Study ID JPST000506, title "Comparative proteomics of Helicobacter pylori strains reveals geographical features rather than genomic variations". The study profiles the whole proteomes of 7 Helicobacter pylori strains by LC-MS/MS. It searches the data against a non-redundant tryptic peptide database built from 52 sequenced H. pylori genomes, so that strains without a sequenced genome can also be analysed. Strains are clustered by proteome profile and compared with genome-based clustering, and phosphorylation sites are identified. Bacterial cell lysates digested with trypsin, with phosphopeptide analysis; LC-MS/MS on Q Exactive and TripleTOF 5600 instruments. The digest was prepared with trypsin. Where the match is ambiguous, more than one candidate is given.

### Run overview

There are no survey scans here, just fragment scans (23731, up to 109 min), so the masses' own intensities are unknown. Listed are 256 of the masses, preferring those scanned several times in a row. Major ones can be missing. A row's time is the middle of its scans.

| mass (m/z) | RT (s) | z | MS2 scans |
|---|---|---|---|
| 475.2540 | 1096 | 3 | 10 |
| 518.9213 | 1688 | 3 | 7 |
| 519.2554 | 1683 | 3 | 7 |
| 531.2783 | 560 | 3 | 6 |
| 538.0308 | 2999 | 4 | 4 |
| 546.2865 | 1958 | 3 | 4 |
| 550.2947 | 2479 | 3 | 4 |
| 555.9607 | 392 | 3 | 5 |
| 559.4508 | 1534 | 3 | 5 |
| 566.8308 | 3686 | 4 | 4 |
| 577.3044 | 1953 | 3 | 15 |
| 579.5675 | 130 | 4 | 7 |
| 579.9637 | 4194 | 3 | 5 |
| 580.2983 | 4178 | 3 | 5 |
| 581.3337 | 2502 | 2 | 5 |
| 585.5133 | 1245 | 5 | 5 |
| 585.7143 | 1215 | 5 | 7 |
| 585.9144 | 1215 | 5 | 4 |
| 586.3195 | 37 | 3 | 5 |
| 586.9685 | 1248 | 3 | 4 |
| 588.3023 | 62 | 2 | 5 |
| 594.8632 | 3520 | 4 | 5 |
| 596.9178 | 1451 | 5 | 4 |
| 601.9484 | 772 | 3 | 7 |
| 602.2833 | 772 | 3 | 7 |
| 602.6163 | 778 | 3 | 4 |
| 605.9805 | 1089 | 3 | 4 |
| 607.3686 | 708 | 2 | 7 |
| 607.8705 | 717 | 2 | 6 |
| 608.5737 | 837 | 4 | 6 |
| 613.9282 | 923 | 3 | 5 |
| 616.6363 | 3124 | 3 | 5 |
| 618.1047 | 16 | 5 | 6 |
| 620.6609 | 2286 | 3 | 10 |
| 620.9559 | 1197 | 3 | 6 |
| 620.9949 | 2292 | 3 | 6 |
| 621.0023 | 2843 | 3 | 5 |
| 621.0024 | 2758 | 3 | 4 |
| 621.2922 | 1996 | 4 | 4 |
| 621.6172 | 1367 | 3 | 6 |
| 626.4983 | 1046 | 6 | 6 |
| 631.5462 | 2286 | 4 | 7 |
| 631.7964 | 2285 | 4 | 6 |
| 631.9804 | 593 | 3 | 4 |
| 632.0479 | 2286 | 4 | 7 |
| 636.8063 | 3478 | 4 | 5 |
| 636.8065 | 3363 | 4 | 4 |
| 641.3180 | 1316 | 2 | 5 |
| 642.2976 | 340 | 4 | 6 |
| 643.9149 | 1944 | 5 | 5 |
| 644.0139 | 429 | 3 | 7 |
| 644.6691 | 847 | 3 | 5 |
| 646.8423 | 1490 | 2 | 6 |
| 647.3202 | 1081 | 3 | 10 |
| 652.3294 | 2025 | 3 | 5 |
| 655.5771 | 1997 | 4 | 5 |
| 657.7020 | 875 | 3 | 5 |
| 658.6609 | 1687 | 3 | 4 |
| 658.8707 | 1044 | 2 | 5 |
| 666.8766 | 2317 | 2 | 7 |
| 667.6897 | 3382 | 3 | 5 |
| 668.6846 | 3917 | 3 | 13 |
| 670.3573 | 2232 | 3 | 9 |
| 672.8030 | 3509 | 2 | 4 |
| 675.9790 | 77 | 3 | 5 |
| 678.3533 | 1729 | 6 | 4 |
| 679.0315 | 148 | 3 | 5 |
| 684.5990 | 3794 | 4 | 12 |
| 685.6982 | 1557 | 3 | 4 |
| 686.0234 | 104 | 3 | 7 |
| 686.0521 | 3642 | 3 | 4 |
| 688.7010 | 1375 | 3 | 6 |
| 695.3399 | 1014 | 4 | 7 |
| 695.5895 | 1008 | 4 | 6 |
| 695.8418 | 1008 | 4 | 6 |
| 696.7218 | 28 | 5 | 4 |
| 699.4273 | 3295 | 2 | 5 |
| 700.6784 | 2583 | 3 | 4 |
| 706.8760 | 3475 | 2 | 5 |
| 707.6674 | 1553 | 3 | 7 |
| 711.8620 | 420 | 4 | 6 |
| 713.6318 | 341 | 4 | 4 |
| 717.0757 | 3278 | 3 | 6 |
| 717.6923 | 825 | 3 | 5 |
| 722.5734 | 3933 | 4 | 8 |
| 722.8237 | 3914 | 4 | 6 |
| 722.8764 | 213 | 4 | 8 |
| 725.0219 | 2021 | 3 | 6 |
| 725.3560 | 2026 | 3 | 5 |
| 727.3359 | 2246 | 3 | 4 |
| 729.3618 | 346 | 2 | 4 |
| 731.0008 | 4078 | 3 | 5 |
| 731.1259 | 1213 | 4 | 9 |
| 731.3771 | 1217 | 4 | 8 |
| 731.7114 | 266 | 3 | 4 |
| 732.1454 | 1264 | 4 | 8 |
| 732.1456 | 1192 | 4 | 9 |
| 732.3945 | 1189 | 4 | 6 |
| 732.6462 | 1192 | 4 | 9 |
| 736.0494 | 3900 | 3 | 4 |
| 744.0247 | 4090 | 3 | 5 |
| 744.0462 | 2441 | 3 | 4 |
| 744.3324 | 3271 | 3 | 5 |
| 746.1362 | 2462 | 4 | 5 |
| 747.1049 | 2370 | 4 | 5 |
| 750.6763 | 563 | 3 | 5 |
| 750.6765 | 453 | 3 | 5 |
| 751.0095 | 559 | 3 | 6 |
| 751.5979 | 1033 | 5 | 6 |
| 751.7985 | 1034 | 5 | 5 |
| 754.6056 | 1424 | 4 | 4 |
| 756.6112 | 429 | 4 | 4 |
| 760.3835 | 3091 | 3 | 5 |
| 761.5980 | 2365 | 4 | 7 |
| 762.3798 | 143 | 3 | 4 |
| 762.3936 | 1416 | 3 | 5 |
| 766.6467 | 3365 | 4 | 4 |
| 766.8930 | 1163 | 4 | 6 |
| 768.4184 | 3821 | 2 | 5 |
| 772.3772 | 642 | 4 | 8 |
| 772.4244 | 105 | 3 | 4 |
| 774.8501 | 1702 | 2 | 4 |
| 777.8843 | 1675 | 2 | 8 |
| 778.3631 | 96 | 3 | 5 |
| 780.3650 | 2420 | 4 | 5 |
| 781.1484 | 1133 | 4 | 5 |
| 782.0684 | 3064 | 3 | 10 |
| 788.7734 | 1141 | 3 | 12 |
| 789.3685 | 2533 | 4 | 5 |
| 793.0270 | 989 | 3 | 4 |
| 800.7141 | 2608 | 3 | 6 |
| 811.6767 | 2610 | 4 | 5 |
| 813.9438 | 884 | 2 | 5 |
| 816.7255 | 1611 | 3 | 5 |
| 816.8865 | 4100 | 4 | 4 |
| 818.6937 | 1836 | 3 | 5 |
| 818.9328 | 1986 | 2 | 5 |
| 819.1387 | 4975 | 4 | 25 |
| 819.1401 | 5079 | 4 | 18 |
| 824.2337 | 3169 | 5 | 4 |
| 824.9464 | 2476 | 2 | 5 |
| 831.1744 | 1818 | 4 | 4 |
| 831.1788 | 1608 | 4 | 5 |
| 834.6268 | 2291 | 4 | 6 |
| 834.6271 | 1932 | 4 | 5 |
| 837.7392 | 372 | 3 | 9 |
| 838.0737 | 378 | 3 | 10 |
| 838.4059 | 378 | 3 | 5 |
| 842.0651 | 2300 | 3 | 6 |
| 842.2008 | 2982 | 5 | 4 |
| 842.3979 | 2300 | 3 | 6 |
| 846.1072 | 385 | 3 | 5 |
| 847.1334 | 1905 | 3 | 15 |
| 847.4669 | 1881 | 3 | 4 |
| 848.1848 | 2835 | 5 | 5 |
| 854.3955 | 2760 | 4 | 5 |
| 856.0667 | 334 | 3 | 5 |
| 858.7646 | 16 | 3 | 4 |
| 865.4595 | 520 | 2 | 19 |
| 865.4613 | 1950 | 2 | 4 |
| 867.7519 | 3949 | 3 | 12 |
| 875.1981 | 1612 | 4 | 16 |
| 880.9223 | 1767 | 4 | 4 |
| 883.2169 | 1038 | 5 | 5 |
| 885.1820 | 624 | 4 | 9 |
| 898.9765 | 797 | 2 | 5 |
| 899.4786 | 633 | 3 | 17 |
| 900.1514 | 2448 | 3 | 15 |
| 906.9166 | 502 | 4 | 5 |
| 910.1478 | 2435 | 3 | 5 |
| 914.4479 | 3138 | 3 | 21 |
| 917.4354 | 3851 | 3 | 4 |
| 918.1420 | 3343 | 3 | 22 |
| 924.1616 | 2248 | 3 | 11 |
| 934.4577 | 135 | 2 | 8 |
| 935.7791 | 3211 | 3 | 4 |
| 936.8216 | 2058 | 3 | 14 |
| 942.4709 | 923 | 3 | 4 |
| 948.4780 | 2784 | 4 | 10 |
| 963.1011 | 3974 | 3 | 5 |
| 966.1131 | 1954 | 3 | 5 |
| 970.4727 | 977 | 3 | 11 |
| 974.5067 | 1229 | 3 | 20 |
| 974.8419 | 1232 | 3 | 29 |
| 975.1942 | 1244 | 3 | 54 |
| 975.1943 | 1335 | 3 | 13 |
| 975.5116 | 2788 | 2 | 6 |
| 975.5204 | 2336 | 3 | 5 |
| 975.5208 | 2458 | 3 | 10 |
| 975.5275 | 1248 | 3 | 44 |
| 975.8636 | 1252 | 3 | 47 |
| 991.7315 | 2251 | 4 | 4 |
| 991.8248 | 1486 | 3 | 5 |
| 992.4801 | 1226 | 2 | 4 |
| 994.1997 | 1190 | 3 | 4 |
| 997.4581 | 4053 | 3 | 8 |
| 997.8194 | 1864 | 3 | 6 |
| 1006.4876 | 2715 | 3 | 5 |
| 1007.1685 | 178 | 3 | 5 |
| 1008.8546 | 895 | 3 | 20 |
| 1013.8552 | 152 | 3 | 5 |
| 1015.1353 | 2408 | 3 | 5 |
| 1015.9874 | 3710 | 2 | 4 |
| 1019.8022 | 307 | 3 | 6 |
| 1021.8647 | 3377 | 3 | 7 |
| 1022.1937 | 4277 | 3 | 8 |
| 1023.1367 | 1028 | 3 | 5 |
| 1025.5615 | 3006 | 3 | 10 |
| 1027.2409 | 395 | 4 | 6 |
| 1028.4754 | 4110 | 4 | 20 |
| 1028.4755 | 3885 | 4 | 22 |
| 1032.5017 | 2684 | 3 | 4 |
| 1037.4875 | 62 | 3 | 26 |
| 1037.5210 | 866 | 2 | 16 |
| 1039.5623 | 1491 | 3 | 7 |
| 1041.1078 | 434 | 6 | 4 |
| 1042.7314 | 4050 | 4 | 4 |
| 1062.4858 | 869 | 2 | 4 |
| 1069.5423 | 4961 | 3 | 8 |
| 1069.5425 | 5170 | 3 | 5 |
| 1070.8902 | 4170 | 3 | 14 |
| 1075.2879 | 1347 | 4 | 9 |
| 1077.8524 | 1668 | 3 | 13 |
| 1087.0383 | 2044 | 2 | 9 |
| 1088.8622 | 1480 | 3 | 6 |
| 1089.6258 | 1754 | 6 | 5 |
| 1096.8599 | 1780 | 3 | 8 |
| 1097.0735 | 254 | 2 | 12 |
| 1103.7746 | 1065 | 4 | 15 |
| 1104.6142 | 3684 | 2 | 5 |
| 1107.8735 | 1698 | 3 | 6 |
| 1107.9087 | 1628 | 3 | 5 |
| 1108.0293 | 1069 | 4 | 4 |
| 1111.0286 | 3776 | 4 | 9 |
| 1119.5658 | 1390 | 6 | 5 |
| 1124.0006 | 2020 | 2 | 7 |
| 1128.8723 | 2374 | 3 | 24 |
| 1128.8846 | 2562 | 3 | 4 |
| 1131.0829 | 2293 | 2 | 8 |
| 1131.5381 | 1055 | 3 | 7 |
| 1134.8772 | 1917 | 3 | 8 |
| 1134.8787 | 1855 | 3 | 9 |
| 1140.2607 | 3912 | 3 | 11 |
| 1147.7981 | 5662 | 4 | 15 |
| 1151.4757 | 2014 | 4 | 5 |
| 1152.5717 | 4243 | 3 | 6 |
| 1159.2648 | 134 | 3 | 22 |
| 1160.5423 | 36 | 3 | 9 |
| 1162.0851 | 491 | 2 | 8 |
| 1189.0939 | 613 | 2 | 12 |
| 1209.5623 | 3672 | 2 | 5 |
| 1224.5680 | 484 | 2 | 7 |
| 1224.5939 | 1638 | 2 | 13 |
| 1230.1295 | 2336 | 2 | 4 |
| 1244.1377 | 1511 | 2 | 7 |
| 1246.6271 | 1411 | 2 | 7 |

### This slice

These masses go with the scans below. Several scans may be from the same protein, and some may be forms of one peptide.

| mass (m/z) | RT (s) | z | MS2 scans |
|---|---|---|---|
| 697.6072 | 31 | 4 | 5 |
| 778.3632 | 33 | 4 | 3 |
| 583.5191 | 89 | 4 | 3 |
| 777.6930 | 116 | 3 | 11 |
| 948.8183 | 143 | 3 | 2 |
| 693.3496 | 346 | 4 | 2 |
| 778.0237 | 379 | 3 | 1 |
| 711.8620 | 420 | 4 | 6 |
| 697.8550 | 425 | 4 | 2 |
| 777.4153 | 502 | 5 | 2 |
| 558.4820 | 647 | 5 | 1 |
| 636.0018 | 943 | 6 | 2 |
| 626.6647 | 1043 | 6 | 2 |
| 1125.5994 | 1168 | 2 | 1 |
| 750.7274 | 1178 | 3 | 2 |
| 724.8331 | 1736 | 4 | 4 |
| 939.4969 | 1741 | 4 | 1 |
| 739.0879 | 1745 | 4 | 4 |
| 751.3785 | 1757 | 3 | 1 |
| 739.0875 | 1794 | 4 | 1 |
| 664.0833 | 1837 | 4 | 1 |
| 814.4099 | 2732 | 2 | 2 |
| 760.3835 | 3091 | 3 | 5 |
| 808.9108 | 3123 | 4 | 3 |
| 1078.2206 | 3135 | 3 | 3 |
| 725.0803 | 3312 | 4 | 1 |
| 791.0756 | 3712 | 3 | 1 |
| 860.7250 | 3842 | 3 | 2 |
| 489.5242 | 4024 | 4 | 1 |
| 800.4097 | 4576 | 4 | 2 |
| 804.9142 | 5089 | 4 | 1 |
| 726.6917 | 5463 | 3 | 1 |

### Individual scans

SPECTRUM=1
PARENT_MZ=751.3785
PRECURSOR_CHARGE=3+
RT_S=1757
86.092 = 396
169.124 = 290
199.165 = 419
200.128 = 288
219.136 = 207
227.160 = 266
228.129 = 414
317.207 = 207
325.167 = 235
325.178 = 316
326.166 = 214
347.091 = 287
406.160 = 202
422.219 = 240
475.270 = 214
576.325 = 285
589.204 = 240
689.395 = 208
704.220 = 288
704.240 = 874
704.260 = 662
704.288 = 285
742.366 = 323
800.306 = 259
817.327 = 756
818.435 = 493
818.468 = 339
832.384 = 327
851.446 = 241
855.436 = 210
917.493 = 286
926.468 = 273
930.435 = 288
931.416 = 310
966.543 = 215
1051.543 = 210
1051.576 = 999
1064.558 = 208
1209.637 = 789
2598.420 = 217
What each peak is:
742.37 y6+
855.44 y7+ +L
1051.58 y9+ +PV
1209.64 y11+ +SA
704.26 b5+
817.33 b6+ +L
930.44 b7+ +I
Interpretation: [Carbamidomethyl]-C[Carbamidomethyl]EELDLIISAPVLLEEHSK
Conf.: 0.15
Could also be: C[Carbamidomethyl]E[Carbamidomethyl]ELDLIISAPVLLEEHSK 0.10; C[Carbamidomethyl]EE[Carbamidomethyl]LDLIISAPVLLEEHSK 0.05; C[Carbamidomethyl]EELD[Carbamidomethyl]LIISAPVLLEEHSK 0.05
Same sequence; the site is what is uncertain.

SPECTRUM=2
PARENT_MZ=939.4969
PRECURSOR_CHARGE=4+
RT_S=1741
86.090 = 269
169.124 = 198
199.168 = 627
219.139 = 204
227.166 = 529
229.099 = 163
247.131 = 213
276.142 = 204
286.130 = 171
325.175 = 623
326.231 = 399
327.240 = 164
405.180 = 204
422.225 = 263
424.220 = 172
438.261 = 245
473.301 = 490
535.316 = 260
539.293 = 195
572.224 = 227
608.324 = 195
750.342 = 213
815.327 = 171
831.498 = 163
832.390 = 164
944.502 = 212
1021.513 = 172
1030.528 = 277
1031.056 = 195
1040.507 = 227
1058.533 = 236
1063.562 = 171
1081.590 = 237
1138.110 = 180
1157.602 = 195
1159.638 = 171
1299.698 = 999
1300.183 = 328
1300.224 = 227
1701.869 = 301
What each peak is:
535.32 y4+
1063.56 y9+
1701.87 y14+
1030.53 y18++
473.30 b4+
944.50 b8+
1058.53 b9+ +N
1157.60 b10+ +V
438.26 internal-PVQL
Interpretation: LIVFLNEN[Deamidated]NVPVQLTSISAPEHKFEGLTQIFQK
Conf.: 0.25
Could also be: LIVFLN[Deamidated]ENNVPVQLTSISAPEHKFEGLTQIFQK 0.20; LIVFLNENN[Deamidated]VPVQLTSISAPEHKFEGLTQIFQK 0.15
Same sequence; the site is what is uncertain.

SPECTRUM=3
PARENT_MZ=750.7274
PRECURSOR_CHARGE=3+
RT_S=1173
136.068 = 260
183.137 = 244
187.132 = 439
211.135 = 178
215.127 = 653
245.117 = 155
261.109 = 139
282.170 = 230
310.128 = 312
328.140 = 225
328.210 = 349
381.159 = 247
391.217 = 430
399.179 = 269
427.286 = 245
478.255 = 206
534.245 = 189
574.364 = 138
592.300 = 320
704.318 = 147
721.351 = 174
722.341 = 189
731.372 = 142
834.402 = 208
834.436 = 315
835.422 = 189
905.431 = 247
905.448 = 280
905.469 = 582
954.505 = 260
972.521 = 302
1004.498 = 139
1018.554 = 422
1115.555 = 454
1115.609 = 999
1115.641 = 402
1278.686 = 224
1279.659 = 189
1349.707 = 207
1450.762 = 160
What each peak is:
592.30 y5+
721.35 y6+ +E
834.44 y7+ +L
905.47 y8+ +A
1018.55 y9+ +I
1115.61 y10+ +P
1278.69 y11+ +Y
1349.71 y12+ +A
1450.76 y13+ +T
427.29 b4+
574.36 b5+ +F
972.52 b9+
704.32 y6-NH3+
Interpretation: TLIVFPETAYPIALENSPFK
Conf.: 0.99

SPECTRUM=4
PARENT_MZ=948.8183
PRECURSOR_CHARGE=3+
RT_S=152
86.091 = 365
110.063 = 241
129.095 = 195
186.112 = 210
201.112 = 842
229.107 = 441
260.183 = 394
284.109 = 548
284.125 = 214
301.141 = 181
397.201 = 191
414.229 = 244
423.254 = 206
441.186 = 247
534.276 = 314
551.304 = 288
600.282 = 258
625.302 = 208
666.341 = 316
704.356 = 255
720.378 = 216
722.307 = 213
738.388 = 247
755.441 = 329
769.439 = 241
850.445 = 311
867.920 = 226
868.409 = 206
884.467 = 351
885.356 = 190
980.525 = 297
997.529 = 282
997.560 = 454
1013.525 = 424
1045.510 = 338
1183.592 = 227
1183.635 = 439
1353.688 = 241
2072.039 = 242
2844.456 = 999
What each peak is:
423.25 y3+ +YIK
666.34 y5+ +DQ
1013.53 y8+ +YLA
1183.64 y10+ +GL
867.92 y15++
1045.51 y18++ +ELI
755.44 b6+
884.47 b7+ +E
997.56 b8+ +L
2072.04 y18-H2O+
738.39 b6-NH3+
980.53 b8-NH3+
2844.46 precursor+
Interpretation: [Carbamidomethyl]-DILDKIELIGNENHGLYLADQYIK
Conf.: 0.20
Could also be: DILDK[Carbamidomethyl]IELIGNENHGLYLADQYIK 0.05
Same sequence; the site is what is uncertain.

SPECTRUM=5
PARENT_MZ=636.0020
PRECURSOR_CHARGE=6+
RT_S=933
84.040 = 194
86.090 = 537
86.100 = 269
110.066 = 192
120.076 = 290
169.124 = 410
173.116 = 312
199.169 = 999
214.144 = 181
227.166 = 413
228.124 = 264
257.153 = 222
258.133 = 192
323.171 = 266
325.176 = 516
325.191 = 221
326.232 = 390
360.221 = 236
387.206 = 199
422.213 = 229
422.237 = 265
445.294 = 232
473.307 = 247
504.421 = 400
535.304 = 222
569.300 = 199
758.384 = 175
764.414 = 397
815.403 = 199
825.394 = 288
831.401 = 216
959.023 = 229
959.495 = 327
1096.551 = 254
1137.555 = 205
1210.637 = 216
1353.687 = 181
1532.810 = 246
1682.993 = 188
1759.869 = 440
What each peak is: none
Interpretation: unassigned

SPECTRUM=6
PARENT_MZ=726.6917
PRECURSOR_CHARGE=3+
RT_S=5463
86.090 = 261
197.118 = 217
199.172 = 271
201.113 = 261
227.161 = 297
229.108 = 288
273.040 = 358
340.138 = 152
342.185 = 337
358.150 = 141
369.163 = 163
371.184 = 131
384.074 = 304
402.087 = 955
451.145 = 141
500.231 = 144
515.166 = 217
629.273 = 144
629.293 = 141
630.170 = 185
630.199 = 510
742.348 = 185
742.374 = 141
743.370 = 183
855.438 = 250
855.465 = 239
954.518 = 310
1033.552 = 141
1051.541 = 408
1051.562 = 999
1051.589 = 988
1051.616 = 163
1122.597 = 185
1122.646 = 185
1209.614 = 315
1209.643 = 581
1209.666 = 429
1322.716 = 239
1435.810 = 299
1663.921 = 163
What each peak is:
629.29 y5+
742.37 y6+ +L
855.47 y7+ +L
954.52 y8+ +V
1051.59 y9+ +P
1122.60 y10+ +A
1209.64 y11+ +S
1322.72 y12+ +I
1435.81 y13+ +I
1663.92 y15+ +DL
630.20 b5+
1033.55 y9-H2O+
Interpretation: C[Pyro-carbamidomethyl]EELDLIISAPVLLEEHSK
Conf.: 0.70

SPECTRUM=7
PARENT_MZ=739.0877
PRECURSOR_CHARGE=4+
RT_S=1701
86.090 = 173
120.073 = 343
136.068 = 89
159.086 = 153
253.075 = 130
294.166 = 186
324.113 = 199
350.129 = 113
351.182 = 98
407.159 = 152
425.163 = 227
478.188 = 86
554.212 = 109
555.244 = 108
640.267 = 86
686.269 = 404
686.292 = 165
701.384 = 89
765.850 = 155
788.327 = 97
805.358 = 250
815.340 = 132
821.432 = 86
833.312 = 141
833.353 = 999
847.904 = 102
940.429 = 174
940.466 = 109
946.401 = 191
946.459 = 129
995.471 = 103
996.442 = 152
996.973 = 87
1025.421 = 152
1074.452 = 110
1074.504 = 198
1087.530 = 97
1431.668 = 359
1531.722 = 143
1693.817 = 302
What each peak is:
821.43 y6+
1087.53 y8+ +HE
1431.67 y11+ +SEQ
1693.82 y13+ +YV
940.43 y14++ +W
686.29 b6+
833.35 b7+ +F
946.46 b8+ +L
1074.50 b9+ +Q
805.36 b13++
995.47 y15-H2O++
407.16 b4-H2O+
815.34 b7-H2O+
Interpretation: DHATFNFLQWYVSEQHEE[Carbamidomethyl]EVLFK
Conf.: 0.15
Could also be: DHATFNFLQWYVSEQHEEE[Carbamidomethyl]VLFK 0.15
Same sequence; the site is what is uncertain.

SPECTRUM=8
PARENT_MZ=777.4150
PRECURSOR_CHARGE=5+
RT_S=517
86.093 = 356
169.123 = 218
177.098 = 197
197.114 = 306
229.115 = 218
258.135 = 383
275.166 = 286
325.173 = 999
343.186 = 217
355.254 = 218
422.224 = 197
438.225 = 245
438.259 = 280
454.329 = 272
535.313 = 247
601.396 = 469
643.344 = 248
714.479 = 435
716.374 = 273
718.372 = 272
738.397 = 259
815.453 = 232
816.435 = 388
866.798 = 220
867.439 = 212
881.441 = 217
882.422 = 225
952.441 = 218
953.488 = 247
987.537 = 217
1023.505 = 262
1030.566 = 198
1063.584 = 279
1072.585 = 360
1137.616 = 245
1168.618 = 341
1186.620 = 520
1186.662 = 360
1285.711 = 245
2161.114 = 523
What each peak is:
275.17 y2+ +QK
535.31 y4+ +IF
1063.58 y9+
738.40 y12++ +HKF
2161.11 y19+
1137.62 y20++ +L
866.80 y23+++ +PVQ
454.33 b4+
601.40 b5+ +F
714.48 b6+ +L
1072.59 b9+ +NEN[Deamidated]
1186.66 b10+ +N
1285.71 b11+ +V
1168.62 b10-H2O+
86.09 imm. L/I
Interpretation: KLIVFLNEN[Deamidated]NVPVQLTSISAPEHKFEGLTQIFQK
Conf.: 0.65
Could also be: KLIVFLN[Deamidated]ENNVPVQLTSISAPEHKFEGLTQIFQK 0.15; KLIVFLNENN[Deamidated]VPVQLTSISAPEHKFEGLTQIFQK 0.05
Same sequence; the site is what is uncertain.

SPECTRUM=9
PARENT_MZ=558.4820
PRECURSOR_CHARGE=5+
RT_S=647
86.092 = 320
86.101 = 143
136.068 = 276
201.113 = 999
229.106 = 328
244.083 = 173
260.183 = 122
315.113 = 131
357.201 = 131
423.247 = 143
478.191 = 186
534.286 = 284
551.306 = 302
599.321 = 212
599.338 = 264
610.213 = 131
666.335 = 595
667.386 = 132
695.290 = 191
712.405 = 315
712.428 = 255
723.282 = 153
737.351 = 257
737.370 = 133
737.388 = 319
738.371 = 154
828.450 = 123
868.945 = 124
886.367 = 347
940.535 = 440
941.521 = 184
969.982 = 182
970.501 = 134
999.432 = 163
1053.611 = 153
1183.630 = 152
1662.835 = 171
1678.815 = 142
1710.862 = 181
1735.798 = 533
What each peak is:
551.31 y4+
666.34 y5+ +D
737.39 y6+ +A
1183.63 y10+
1678.82 y14+
1735.80 y15+ +G
940.54 b8+
1053.61 b9+ +I
1662.84 b15+
969.98 b17++ +LY
534.29 y4-NH3+
478.19 internal-ADQY
Interpretation: DILDKIELIGN[Deamidated]ENHGLYLADQYIK
Conf.: 0.35
Could also be: DILDKIELIGNEN[Deamidated]HGLYLADQYIK 0.35
Same sequence; the site is what is uncertain.

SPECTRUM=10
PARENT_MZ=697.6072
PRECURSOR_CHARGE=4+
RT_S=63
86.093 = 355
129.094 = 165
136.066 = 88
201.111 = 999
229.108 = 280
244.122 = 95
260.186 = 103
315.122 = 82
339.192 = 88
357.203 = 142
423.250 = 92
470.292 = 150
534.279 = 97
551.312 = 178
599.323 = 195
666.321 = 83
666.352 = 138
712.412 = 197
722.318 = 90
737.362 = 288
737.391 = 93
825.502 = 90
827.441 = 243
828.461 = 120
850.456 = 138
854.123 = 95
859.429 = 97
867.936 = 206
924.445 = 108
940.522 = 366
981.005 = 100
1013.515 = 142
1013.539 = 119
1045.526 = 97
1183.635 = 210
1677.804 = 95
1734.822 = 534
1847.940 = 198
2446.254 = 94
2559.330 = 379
What each peak is:
551.31 y4+
666.35 y5+ +D
737.39 y6+ +A
850.46 y7+ +L
1013.54 y8+ +Y
1183.64 y10+ +GL
1677.80 y14+
1734.82 y15+ +G
867.94 y15++
1847.94 y16+ +I
981.01 y17++ +L
1045.53 y18++ +E
2446.25 y21+ +DKI
2559.33 y22+ +L
827.44 b7+
940.52 b8+ +L
859.43 y15-NH3++
470.29 internal-ILDK
Interpretation: DILDKIELIGNENHGLYLADQYIK
Conf.: 0.99

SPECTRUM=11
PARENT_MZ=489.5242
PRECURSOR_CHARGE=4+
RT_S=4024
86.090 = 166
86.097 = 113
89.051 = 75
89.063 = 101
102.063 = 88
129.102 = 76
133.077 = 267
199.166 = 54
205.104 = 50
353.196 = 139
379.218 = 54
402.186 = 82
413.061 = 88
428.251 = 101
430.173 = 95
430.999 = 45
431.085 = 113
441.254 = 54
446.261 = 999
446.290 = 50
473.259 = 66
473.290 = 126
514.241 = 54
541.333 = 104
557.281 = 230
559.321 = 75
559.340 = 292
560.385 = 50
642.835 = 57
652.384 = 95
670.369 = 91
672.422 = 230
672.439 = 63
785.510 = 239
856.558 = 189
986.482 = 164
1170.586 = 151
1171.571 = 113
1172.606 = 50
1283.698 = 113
What each peak is:
672.44 y6+
785.51 y7+ +I
856.56 y8+ +A
670.37 b6+
986.48 b9+ +SDN
1170.59 b11+ +IA
1283.70 b12+ +I
86.10 imm. L/I
Interpretation: AKLEDLSDNIAILIGTLR
Conf.: 0.90

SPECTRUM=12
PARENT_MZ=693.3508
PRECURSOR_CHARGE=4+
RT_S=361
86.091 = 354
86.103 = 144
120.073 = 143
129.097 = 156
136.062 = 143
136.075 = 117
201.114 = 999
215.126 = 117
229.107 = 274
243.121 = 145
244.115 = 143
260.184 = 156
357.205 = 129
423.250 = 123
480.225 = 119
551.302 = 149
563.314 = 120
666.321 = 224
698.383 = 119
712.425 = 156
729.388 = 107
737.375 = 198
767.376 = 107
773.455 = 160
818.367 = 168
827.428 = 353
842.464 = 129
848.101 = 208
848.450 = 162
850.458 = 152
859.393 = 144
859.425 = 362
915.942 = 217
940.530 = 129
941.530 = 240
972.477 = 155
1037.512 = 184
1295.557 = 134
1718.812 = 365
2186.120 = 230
What each peak is:
423.25 y3+ +YIK
737.38 y6+ +ADQ
850.46 y7+ +L
859.43 y15++
915.94 y16++ +I
972.48 y17++ +L
2186.12 y19+ +IE
729.39 y19+++
848.10 y22+++ +LDK
940.53 b8+
136.08 imm. Y
Interpretation: DILDKIELIGNEN[Ammonia-loss]HGLYLADQYIK
Conf.: 0.20
Could also be: DILDKIELIGN[Ammonia-loss]ENHGLYLADQYIK 0.20
Same sequence; the site is what is uncertain.

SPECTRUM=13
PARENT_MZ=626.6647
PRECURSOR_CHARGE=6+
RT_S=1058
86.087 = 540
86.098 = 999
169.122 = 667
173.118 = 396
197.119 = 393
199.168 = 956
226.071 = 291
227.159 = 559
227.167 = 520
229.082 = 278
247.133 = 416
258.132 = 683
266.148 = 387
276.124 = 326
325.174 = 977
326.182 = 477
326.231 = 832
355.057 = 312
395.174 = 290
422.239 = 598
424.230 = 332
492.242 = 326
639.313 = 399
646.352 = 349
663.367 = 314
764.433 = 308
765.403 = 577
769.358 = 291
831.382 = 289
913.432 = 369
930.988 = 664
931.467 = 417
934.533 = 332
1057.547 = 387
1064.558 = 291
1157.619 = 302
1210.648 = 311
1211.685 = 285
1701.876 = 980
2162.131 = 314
What each peak is:
422.24 y3+ +FQK
764.43 y6+ +TQI
934.53 y8+ +GL
1210.65 y10+ +FE
1701.88 y14+
1157.62 b10+
646.35 y5-NH3+
86.10 imm. L/I
Interpretation: LIVFLNEN[Deamidated]NVPVQLTSISAPEHKFEGLTQIFQK
Conf.: 0.20
Could also be: LIVFLNENN[Deamidated]VPVQLTSISAPEHKFEGLTQIFQK 0.15; LIVFLN[Deamidated]ENNVPVQLTSISAPEHKFEGLTQIFQK 0.15
Same sequence; the site is what is uncertain.

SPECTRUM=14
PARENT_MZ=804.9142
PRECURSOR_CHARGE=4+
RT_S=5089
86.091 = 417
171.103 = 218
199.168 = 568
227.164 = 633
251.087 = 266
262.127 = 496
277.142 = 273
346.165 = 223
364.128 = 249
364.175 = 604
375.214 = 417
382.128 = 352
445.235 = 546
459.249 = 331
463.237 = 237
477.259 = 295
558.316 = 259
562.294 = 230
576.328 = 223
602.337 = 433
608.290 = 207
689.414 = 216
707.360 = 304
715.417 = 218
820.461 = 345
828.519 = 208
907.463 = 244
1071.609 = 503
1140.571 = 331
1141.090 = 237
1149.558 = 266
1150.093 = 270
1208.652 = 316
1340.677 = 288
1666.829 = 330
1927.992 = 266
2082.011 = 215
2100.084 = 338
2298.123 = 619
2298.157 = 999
What each peak is:
828.52 y7+
1071.61 y10+ +GGE
1208.65 y11+ +H
1666.83 y15+
907.46 y16++ +F
1927.99 y17+ +N
2100.08 y19+ +TA
2298.16 y21+ +PT
820.46 b7+
2082.01 y19-H2O+
1140.57 y21-H2O++
1141.09 y21-NH3++
Interpretation: LLMSYLVVPTTANFNNVMHGGELLNLLDK
Conf.: 0.90

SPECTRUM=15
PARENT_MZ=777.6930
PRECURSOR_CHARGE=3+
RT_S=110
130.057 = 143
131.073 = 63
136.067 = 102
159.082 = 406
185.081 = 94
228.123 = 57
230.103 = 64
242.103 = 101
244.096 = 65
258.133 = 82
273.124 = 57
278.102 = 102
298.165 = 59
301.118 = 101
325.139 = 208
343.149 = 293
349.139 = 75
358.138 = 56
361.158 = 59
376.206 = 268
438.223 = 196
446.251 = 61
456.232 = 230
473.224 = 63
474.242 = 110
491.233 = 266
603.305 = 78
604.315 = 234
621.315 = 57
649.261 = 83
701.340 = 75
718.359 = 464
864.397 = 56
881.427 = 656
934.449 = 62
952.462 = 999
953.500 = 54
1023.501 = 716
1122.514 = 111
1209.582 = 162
What each peak is:
491.23 y4+
604.32 y5+ +L
718.36 y6+ +N
881.43 y7+ +Y
952.46 y8+ +A
1023.50 y9+ +A
1209.58 y10+ +W
474.24 b5+
621.32 b6+ +F
1122.51 b11+
473.22 y4-H2O+
701.34 y6-NH3+
864.40 y7-NH3+
934.45 y8-H2O+
456.23 b5-H2O+
603.31 b6-H2O+
Interpretation: SATTLFGSGWNWAAYNLDTQK
Conf.: 0.90

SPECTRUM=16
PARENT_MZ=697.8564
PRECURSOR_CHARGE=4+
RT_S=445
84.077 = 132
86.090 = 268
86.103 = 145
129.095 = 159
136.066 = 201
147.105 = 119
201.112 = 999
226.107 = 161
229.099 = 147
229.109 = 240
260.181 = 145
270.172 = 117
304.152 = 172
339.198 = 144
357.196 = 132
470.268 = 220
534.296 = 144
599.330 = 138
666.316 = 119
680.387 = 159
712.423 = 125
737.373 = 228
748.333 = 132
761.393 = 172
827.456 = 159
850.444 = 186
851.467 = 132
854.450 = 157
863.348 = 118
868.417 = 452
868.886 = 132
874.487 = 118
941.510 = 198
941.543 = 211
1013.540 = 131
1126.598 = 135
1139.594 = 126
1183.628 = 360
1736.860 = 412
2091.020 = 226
Relative to scan 10, the neutral mass is about 1.00 Da heavier. Recurring here: that scan's b7+, y8+ and y10+. Shifted by that mass, divided by the ion's charge: scan 10's y15++ to 868.42.
What each peak is:
737.37 y6+
1013.54 y8+ +YL
1126.60 y9+ +L
1183.63 y10+ +G
868.42 y15++
2091.02 y18+ +ELI
827.46 b7+
534.30 y4-NH3+
680.39 b6-H2O+
Interpretation: DILDKIELIGN[Deamidated]ENHGLYLADQYIK
Conf.: 0.55
Could also be: DILDKIELIGNEN[Deamidated]HGLYLADQYIK 0.25
Same sequence; the site is what is uncertain.

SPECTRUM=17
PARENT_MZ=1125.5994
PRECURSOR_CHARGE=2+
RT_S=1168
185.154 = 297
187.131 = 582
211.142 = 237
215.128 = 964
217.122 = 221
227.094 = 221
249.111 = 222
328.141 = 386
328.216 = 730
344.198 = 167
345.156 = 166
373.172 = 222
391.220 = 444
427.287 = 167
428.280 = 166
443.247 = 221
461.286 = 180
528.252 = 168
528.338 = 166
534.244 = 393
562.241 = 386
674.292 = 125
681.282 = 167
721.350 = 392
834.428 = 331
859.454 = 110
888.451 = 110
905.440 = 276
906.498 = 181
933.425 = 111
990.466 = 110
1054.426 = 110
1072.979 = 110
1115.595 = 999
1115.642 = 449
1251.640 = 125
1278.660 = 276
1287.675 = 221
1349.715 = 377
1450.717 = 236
The same neutral mass as scan 3, in a different charge state and at about the same time. The peaks in common include that scan's b4+, y6+, y7+, y10+, y11+ and y12+.
What each peak is:
721.35 y6+
834.43 y7+ +L
1115.60 y10+ +PIA
1278.66 y11+ +Y
1349.72 y12+ +A
328.22 b3+ +TLI
427.29 b4+ +V
888.45 y8-NH3+
562.24 internal-PETAY
Interpretation: TLIVFPETAYPIALENSPFK
Conf.: 0.90

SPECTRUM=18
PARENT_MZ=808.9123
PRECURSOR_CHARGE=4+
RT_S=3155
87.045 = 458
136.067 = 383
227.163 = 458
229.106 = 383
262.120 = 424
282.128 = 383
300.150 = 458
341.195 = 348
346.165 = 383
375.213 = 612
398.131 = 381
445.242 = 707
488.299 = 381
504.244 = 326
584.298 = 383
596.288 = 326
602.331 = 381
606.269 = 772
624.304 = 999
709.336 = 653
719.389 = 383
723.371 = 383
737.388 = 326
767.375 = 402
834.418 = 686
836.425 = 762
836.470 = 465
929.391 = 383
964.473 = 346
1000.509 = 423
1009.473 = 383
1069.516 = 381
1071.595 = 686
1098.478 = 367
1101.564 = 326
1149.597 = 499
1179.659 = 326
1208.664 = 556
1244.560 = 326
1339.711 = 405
Against scan 14, the neutral mass is about 15.99 Da heavier. Shared peaks include scan 14's y10+ and y11+. Moved by the same mass: that scan's b7+ to 836.47.
What each peak is:
488.30 y4+
1071.60 y10+
1208.66 y11+ +H
1339.71 y12+ +M
964.47 y17++
1149.60 y21++
624.30 b5+
737.39 b6+ +L
836.47 b7+ +V
719.39 b6-H2O+
Interpretation: LLM[Oxidation]SYLVVPTTANFNNVMHGGELLNLLDK
Conf.: 0.90

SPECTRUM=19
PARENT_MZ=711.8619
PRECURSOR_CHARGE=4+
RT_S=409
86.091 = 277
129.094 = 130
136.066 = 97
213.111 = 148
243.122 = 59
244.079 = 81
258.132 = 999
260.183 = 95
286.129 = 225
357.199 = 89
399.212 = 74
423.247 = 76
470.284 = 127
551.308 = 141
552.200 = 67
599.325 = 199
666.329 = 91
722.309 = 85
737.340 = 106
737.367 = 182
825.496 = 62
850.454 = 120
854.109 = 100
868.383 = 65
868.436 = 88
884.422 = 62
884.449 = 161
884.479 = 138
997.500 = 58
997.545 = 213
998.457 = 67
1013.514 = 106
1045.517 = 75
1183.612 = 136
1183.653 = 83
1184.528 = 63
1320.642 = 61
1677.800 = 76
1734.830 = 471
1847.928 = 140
What each peak is:
423.25 y3+ +YIK
551.31 y4+ +Q
666.33 y5+ +D
737.37 y6+ +A
850.45 y7+ +L
1013.51 y8+ +Y
1183.61 y10+ +GL
1677.80 y14+
1734.83 y15+ +G
1847.93 y16+ +I
1045.52 y18++ +EL
399.21 b3+ +[Carbamidomethyl]-DIL
884.48 b7+
997.55 b8+ +L
Interpretation: [Carbamidomethyl]-DILDKIELIGNENHGLYLADQYIK
Conf.: 0.35

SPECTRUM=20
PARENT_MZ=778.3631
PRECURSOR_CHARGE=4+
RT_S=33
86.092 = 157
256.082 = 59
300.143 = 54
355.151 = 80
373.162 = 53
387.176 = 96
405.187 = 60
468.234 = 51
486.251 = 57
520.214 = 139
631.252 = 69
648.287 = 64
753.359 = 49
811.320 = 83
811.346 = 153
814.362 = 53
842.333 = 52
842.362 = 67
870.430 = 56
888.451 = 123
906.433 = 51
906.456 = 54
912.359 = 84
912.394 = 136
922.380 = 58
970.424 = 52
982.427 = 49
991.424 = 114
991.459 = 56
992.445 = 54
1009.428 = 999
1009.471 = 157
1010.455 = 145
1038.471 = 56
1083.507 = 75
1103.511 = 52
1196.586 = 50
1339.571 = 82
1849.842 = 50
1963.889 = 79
What each peak is:
648.29 y5+
811.35 y6+ +Y
912.39 y7+ +T
1009.43 y8+ +P
1339.57 y11+ +GC[Carbamidomethyl]I
1963.89 y16+
486.25 b5+
906.46 b9+
631.25 y5-NH3+
991.42 y8-H2O+
888.45 b9-H2O+
Interpretation: IGESVFTTAIQIC[Carbamidomethyl]THLGC[Carbamidomethyl]IPTYQDEEK
Conf.: 0.90

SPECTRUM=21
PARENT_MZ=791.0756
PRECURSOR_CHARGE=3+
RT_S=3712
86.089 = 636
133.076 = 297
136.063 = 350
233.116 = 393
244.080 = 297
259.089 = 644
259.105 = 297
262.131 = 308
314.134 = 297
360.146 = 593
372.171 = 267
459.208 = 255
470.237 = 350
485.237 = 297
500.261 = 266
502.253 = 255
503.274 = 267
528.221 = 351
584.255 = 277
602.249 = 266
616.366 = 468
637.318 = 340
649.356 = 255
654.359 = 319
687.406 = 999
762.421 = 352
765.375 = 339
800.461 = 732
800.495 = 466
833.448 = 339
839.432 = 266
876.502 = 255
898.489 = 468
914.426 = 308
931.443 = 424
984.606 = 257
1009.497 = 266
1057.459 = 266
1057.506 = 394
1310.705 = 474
What each peak is:
503.27 y4+
616.37 y5+ +L
687.41 y6+ +A
800.50 y7+ +L
984.61 y9+ +AL
876.50 y16++
259.11 b2+ +[Carbamidomethyl]-SN
360.15 b3+ +T
931.44 b8+
1310.71 y12-NH3+
602.25 b5-H2O+
914.43 b8-NH3+
Interpretation: [Carbamidomethyl]-SNTPYPTLLNDNALLALLQDK
Conf.: 0.35

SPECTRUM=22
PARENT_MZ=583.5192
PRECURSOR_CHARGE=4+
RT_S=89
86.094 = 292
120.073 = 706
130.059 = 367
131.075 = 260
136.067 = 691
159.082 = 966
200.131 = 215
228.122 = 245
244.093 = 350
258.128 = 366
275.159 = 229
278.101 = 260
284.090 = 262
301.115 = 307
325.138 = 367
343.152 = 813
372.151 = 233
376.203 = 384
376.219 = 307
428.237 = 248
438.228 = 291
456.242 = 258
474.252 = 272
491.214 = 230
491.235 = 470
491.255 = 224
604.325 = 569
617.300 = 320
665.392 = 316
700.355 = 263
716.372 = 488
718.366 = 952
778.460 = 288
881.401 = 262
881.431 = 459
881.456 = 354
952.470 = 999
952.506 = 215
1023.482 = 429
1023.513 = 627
The same neutral mass as scan 15, in a different charge state and at about the same time. The peaks in common include that scan's b5+, y5+, y6+, y7+, y8+ and y9+.
What each peak is:
376.22 y3+ +TQK
491.26 y4+ +D
604.33 y5+ +L
718.37 y6+ +N
881.43 y7+ +Y
952.47 y8+ +A
1023.51 y9+ +A
474.25 b5+
700.36 y6-H2O+
456.24 b5-H2O+
86.09 imm. L/I
Interpretation: SATTLFGSGWNWAAYNLDTQK
Conf.: 0.90

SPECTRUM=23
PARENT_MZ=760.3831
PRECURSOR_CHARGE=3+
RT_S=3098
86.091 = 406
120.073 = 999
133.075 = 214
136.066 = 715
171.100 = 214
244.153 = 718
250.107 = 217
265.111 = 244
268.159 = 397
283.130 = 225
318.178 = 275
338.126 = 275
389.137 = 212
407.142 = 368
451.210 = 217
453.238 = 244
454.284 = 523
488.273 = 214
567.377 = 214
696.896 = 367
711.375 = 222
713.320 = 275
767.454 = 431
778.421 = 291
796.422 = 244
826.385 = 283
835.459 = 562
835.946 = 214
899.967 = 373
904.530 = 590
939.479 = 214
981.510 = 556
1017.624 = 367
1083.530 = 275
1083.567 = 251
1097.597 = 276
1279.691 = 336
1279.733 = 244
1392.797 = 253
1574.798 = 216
What each peak is:
567.38 y5+
767.45 y7+ +AE
904.53 y8+ +H
1017.62 y9+ +I
1279.69 y11+ +DF
1392.80 y12+ +L
696.90 y12++
778.42 y13++ +Y
835.46 y14++ +N
899.97 y15++ +E
981.51 y16++ +Y
1083.57 y18++ +GF
318.18 b3+ +LGF
Interpretation: LGFYENYLDFIHAELPLPK
Conf.: 0.99

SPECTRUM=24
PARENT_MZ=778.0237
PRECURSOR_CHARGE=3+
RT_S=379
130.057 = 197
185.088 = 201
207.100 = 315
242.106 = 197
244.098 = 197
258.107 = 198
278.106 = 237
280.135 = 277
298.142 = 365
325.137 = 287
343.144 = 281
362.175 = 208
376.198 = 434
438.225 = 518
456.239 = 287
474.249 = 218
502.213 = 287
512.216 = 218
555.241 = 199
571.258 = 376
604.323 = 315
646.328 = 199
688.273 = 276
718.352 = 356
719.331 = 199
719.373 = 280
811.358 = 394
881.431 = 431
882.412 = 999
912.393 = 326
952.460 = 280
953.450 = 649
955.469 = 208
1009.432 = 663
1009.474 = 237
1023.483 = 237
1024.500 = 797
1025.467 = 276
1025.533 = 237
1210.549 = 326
Compared with scan 15, this peptide measures about 0.99 Da heavier. The peaks in common include scan 15's b5+ and y5+. Shifted by that mass: that scan's y7+ to 882.41, y8+ to 953.45, y9+ to 1024.50, y10+ to 1210.55.
What each peak is:
604.32 y5+
882.41 y7+ +YN[Deamidated]
953.45 y8+ +A
1024.50 y9+ +A
1210.55 y10+ +W
474.25 b5+
456.24 b5-H2O+
Interpretation: SATTLFGSGWNWAAYN[Deamidated]LDTQK
Conf.: 0.85

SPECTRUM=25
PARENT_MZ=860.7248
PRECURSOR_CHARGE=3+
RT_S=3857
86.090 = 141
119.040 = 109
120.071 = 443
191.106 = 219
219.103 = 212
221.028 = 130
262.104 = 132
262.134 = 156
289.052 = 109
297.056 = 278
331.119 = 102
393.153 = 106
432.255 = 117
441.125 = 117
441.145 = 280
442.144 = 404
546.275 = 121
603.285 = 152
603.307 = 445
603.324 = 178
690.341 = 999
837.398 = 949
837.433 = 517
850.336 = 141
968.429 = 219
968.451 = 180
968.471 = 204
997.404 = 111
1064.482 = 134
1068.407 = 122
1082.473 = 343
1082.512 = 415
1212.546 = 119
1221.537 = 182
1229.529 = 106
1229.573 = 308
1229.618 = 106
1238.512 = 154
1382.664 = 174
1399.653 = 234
What each peak is:
432.26 y4+
603.32 y6+ +GN
690.34 y7+ +S
837.43 y8+ +F
968.47 y9+ +M
1082.51 y10+ +N
1229.57 y11+ +F
1399.65 y13+ +GL
997.40 b9+
1064.48 y10-H2O+
1212.55 y11-NH3+
1382.66 y13-NH3+
1221.54 b12-NH3+
Interpretation: AFFDSNSNNALGLFNMFSGNAVSR
Conf.: 0.90

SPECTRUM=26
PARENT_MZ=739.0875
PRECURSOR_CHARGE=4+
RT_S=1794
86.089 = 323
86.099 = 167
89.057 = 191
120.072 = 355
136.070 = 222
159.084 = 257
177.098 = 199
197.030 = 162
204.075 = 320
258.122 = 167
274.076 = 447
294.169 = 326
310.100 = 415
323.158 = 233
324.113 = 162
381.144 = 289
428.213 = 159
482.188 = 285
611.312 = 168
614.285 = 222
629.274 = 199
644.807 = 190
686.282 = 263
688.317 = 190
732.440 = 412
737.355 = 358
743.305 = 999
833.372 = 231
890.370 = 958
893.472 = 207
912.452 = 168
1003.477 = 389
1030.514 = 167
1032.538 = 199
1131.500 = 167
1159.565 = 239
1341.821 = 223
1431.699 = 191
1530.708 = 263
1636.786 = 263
What each peak is:
893.47 y7+
1030.51 y8+ +H
737.36 y12++
1636.79 y13+ +Y
381.14 b3+ +[Carbamidomethyl]-DHA
482.19 b4+ +T
629.27 b5+ +F
743.31 b6+ +N
890.37 b7+ +F
1003.48 b8+ +L
1131.50 b9+ +Q
86.10 imm. L/I
Interpretation: [Carbamidomethyl]-DHATFNFLQWYVSEQHEEEVLFK
Conf.: 0.25
Could also be: DH[Carbamidomethyl]ATFNFLQWYVSEQHEEEVLFK 0.10
Same sequence; the site is what is uncertain.

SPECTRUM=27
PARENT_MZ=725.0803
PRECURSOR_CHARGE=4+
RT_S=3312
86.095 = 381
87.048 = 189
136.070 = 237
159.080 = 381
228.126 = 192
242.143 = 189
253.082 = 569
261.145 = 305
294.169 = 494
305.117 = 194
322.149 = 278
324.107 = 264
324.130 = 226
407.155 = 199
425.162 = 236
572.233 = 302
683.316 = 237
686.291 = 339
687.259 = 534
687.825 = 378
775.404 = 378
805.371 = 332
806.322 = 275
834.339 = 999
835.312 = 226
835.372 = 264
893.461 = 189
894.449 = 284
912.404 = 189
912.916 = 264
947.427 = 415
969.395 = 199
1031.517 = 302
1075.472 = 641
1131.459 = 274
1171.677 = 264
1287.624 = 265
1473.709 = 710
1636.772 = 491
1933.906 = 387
What each peak is:
893.46 y7+
1287.62 y10+ +EQH
687.83 y11++ +S
1473.71 y12+ +V
1636.77 y13+ +Y
324.13 b3+ +DHA
834.34 b7+
947.43 b8+ +L
1075.47 b9+ +Q
1933.91 y15-NH3+
86.10 imm. L/I
Interpretation: DHATFN[Deamidated]FLQWYVSEQHEEEVLFK
Conf.: 0.85

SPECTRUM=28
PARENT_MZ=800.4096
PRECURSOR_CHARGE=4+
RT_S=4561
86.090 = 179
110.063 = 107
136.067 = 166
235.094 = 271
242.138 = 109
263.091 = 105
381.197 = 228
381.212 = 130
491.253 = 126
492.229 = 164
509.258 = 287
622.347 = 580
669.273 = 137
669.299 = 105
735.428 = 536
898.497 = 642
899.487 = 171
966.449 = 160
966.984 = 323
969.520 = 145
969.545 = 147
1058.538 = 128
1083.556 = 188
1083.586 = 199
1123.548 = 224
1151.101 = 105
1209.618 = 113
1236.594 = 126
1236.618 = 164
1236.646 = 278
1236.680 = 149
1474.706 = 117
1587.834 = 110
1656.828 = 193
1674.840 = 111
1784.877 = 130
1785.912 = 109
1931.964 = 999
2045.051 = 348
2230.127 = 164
What each peak is:
381.21 y3+ +YAK
622.35 y5+ +LQ
735.43 y6+ +L
898.50 y7+ +Y
969.55 y8+ +A
1083.59 y9+ +N
669.30 b5+
1123.55 b9+
1236.65 b10+ +I
1587.83 b13+ +HTL
1674.84 b14+ +S
1931.96 b16+ +QE
2045.05 b17+ +L
1058.54 b18++ +A
2230.13 b19+ +N
1151.10 b20++ +A
1656.83 b14-H2O+
1784.88 b15-H2O+
1785.91 b15-NH3+
Interpretation: DFSYRPPFIIHTLSQELANAYLLQYAK
Conf.: 0.99

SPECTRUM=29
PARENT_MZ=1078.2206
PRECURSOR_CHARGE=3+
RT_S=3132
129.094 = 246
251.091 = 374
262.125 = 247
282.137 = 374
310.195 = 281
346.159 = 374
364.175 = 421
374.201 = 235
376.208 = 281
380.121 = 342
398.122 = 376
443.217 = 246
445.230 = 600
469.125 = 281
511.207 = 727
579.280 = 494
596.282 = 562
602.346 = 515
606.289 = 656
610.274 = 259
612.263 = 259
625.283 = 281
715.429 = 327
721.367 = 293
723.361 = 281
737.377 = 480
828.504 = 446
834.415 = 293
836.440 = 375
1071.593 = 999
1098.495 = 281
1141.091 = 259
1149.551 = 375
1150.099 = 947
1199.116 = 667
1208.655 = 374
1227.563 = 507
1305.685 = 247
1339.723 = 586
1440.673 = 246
Same neutral mass as scan 18, at another charge and at about the same time. Shared peaks include that scan's b6+, y10+, y11+ and y12+.
What each peak is:
602.35 y5+
715.43 y6+ +L
828.50 y7+ +L
1071.59 y10+ +GGE
1208.66 y11+ +H
1339.72 y12+ +M
1149.55 y21++
1199.12 y22++ +V
374.20 b3+ +LLM[Oxidation]
737.38 b6+ +SYL
836.44 b7+ +V
1305.69 b12+
606.29 b5-H2O+
Interpretation: LLM[Oxidation]SYLVVPTTANFNNVMHGGELLNLLDK
Conf.: 0.90

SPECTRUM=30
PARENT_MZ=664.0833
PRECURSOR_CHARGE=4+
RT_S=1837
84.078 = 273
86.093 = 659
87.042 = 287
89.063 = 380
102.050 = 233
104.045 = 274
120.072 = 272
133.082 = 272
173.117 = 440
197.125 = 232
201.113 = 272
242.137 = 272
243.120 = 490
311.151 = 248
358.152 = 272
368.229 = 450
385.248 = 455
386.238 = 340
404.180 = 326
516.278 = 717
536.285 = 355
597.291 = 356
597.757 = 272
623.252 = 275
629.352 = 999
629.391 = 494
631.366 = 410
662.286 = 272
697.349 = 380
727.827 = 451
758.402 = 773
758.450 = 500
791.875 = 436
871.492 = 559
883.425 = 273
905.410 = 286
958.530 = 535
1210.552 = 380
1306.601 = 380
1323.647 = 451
What each peak is:
385.25 y3+ +PLR
629.39 y5+ +LM
871.49 y7+ +LE
958.53 y8+ +S
1210.55 b11+
1323.65 b12+ +I
791.88 b14++ +MQ
368.23 y3-NH3+
1306.60 b12-NH3+
883.43 b16-NH3++
Interpretation: QSGMKPSHLDEIMQLSLELMPLR
Conf.: 0.90

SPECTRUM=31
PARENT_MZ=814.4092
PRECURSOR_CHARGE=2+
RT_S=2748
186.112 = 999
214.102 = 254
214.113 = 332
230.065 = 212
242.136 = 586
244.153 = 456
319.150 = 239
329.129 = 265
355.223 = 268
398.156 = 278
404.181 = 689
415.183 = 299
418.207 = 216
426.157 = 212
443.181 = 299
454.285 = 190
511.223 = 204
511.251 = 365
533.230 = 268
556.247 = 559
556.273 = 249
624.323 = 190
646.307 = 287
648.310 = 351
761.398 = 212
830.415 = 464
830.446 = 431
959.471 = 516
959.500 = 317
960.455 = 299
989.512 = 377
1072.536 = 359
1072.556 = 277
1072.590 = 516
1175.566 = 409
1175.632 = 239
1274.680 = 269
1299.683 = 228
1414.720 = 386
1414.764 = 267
What each peak is:
533.23 y4+
646.31 y5+ +L
830.45 y7+ +AL
959.50 y8+ +E
1072.56 y9+ +L
1299.68 y11+ +NL
1414.72 y12+ +D
214.11 b2+ +[Carbamidomethyl]-GV
443.18 b4+ +DN
556.27 b5+ +L
426.16 b4-NH3+
Interpretation: [Carbamidomethyl]-GVDNLLEALLEC[Carbamidomethyl]PK
Conf.: 0.45

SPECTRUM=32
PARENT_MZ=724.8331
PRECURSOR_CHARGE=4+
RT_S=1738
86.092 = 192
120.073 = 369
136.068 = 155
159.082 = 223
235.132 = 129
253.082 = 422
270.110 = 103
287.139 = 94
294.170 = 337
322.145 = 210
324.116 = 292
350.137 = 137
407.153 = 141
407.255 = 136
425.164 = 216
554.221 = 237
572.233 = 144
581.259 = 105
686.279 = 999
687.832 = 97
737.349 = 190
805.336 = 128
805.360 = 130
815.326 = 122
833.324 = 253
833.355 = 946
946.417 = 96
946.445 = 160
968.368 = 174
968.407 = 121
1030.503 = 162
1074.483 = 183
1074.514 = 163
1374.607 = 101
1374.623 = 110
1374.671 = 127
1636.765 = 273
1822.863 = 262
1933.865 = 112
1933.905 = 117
Relative to scan 27, this peptide measures about 0.99 Da lighter. Recurring here: that scan's y11++ and y13+. Shifted by that mass: that scan's b7+ to 833.36, b8+ to 946.45.
What each peak is:
1030.50 y8+
1374.67 y11+ +SEQ
687.83 y11++
1636.77 y13+ +YV
1822.86 y14+ +W
686.28 b6+
833.36 b7+ +F
946.45 b8+ +L
1074.51 b9+ +Q
805.36 b13++
1933.91 y15-NH3+
Interpretation: DHATFNFLQWYVSEQHEEEVLFK
Conf.: 0.90

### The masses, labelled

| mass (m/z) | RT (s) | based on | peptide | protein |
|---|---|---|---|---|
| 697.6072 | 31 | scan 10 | DILDKIELIGNENHGLYLADQYIK | a variant or close relative of ftnA |
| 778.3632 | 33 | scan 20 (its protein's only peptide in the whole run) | IGESVFTTAIQIC[Carbamidomethyl]THLGC[Carbamidomethyl]IPTYQDEEK | Ubiquinol cytochrome C oxidoreductase (A0A1A9HCZ4) (rests on one peptide) |
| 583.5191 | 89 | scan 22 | SATTLFGSGWNWAAYNLDTQK | sodB |
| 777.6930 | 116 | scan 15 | SATTLFGSGWNWAAYNLDTQK | sodB |
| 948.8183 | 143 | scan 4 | [Carbamidomethyl]-DILDKIELIGNENHGLYLADQYIK (only a guess) | a variant or close relative of ftnA, if the peptide is right |
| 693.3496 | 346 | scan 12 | DILDKIELIGNEN[Ammonia-loss]HGLYLADQYIK (only a guess) | a variant or close relative of ftnA, if the peptide is right |
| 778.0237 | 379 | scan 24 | SATTLFGSGWNWAAYN[Deamidated]LDTQK | sodB |
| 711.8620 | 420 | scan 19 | [Carbamidomethyl]-DILDKIELIGNENHGLYLADQYIK (only a guess) | a variant or close relative of ftnA, if the peptide is right |
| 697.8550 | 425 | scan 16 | DILDKIELIGN[Deamidated]ENHGLYLADQYIK (site uncertain) | a variant or close relative of ftnA |
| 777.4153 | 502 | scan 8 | KLIVFLNEN[Deamidated]NVPVQLTSISAPEHKFEGLTQIFQK (site uncertain) | ftnA |
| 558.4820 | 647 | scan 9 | DILDKIELIGN[Deamidated]ENHGLYLADQYIK (only a guess) | a variant or close relative of ftnA, if the peptide is right |
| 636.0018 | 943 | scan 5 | not assigned | - |
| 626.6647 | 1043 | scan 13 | LIVFLNEN[Deamidated]NVPVQLTSISAPEHKFEGLTQIFQK (only a guess) | ftnA, if the peptide is right |
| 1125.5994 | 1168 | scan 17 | TLIVFPETAYPIALENSPFK | Apolipoprotein N-acyltransferase (A0A7K1NY39) |
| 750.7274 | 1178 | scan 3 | TLIVFPETAYPIALENSPFK | Apolipoprotein N-acyltransferase (A0A7K1NY39) |
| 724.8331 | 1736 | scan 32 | DHATFNFLQWYVSEQHEEEVLFK | ftnA |
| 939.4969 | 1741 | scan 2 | LIVFLNEN[Deamidated]NVPVQLTSISAPEHKFEGLTQIFQK (only a guess) | ftnA, if the peptide is right |
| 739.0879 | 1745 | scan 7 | DHATFNFLQWYVSEQHEE[Carbamidomethyl]EVLFK (only a guess) | ftnA, if the peptide is right |
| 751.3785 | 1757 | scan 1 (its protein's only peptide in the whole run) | [Carbamidomethyl]-C[Carbamidomethyl]EELDLIISAPVLLEEHSK (only a guess) | Carbon-nitrogen hydrolase family protein (A0AAE7TRI7), if the peptide is right (rests on one peptide) |
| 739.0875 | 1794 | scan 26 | [Carbamidomethyl]-DHATFNFLQWYVSEQHEEEVLFK (only a guess) | ftnA, if the peptide is right |
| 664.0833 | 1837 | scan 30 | QSGMKPSHLDEIMQLSLELMPLR | flhF |
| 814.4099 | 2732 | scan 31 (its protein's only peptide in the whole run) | [Carbamidomethyl]-GVDNLLEALLEC[Carbamidomethyl]PK (only a guess) | dapB, if the peptide is right (rests on one peptide) |
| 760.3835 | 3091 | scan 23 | LGFYENYLDFIHAELPLPK | Response regulator (A0AB37V143) |
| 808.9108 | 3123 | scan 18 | LLM[Oxidation]SYLVVPTTANFNNVMHGGELLNLLDK | vdlD |
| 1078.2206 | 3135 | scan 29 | LLM[Oxidation]SYLVVPTTANFNNVMHGGELLNLLDK | vdlD |
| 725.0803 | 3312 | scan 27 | DHATFN[Deamidated]FLQWYVSEQHEEEVLFK | ftnA |
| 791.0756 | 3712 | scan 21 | [Carbamidomethyl]-SNTPYPTLLNDNALLALLQDK (only a guess) | a variant or close relative of Menaquinone biosynthesis decarboxylase (A0A7K1P194), if the peptide is right |
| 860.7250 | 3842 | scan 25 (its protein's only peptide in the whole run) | AFFDSNSNNALGLFNMFSGNAVSR | secY (rests on one peptide) |
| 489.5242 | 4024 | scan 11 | AKLEDLSDNIAILIGTLR | Apolipoprotein N-acyltransferase (A0A7K1NY39) (or a close relative) |
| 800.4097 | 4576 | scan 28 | DFSYRPPFIIHTLSQELANAYLLQYAK | Response regulator (A0AB37V143) |
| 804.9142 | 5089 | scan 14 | LLMSYLVVPTTANFNNVMHGGELLNLLDK | vdlD |
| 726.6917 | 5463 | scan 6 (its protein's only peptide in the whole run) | C[Pyro-carbamidomethyl]EELDLIISAPVLLEEHSK (uncertain) | Carbon-nitrogen hydrolase family protein (A0AAE7TRI7), if the peptide is right (rests on one peptide) |

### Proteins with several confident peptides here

- Scans 3, 11 and 17: 2 peptides of Apolipoprotein N-acyltransferase (F7218_00230, A0A7K1NY39). These scans cover residues 236-273 of its 424 residues. 1 of the peptides could also come from a close relative.
- Scans 8, 10, 16, 27 and 32: 3 peptides of Bacterial non-heme ferritin (ftnA, P52093) or of its close relatives. Scans 2, 4, 7, 9, 12, 13, 19 and 26 may belong here too.
- Scans 23 and 28: 2 peptides of Response regulator (EC547_02160, A0AB37V143). These scans cover residues 118-163 of its 298 residues.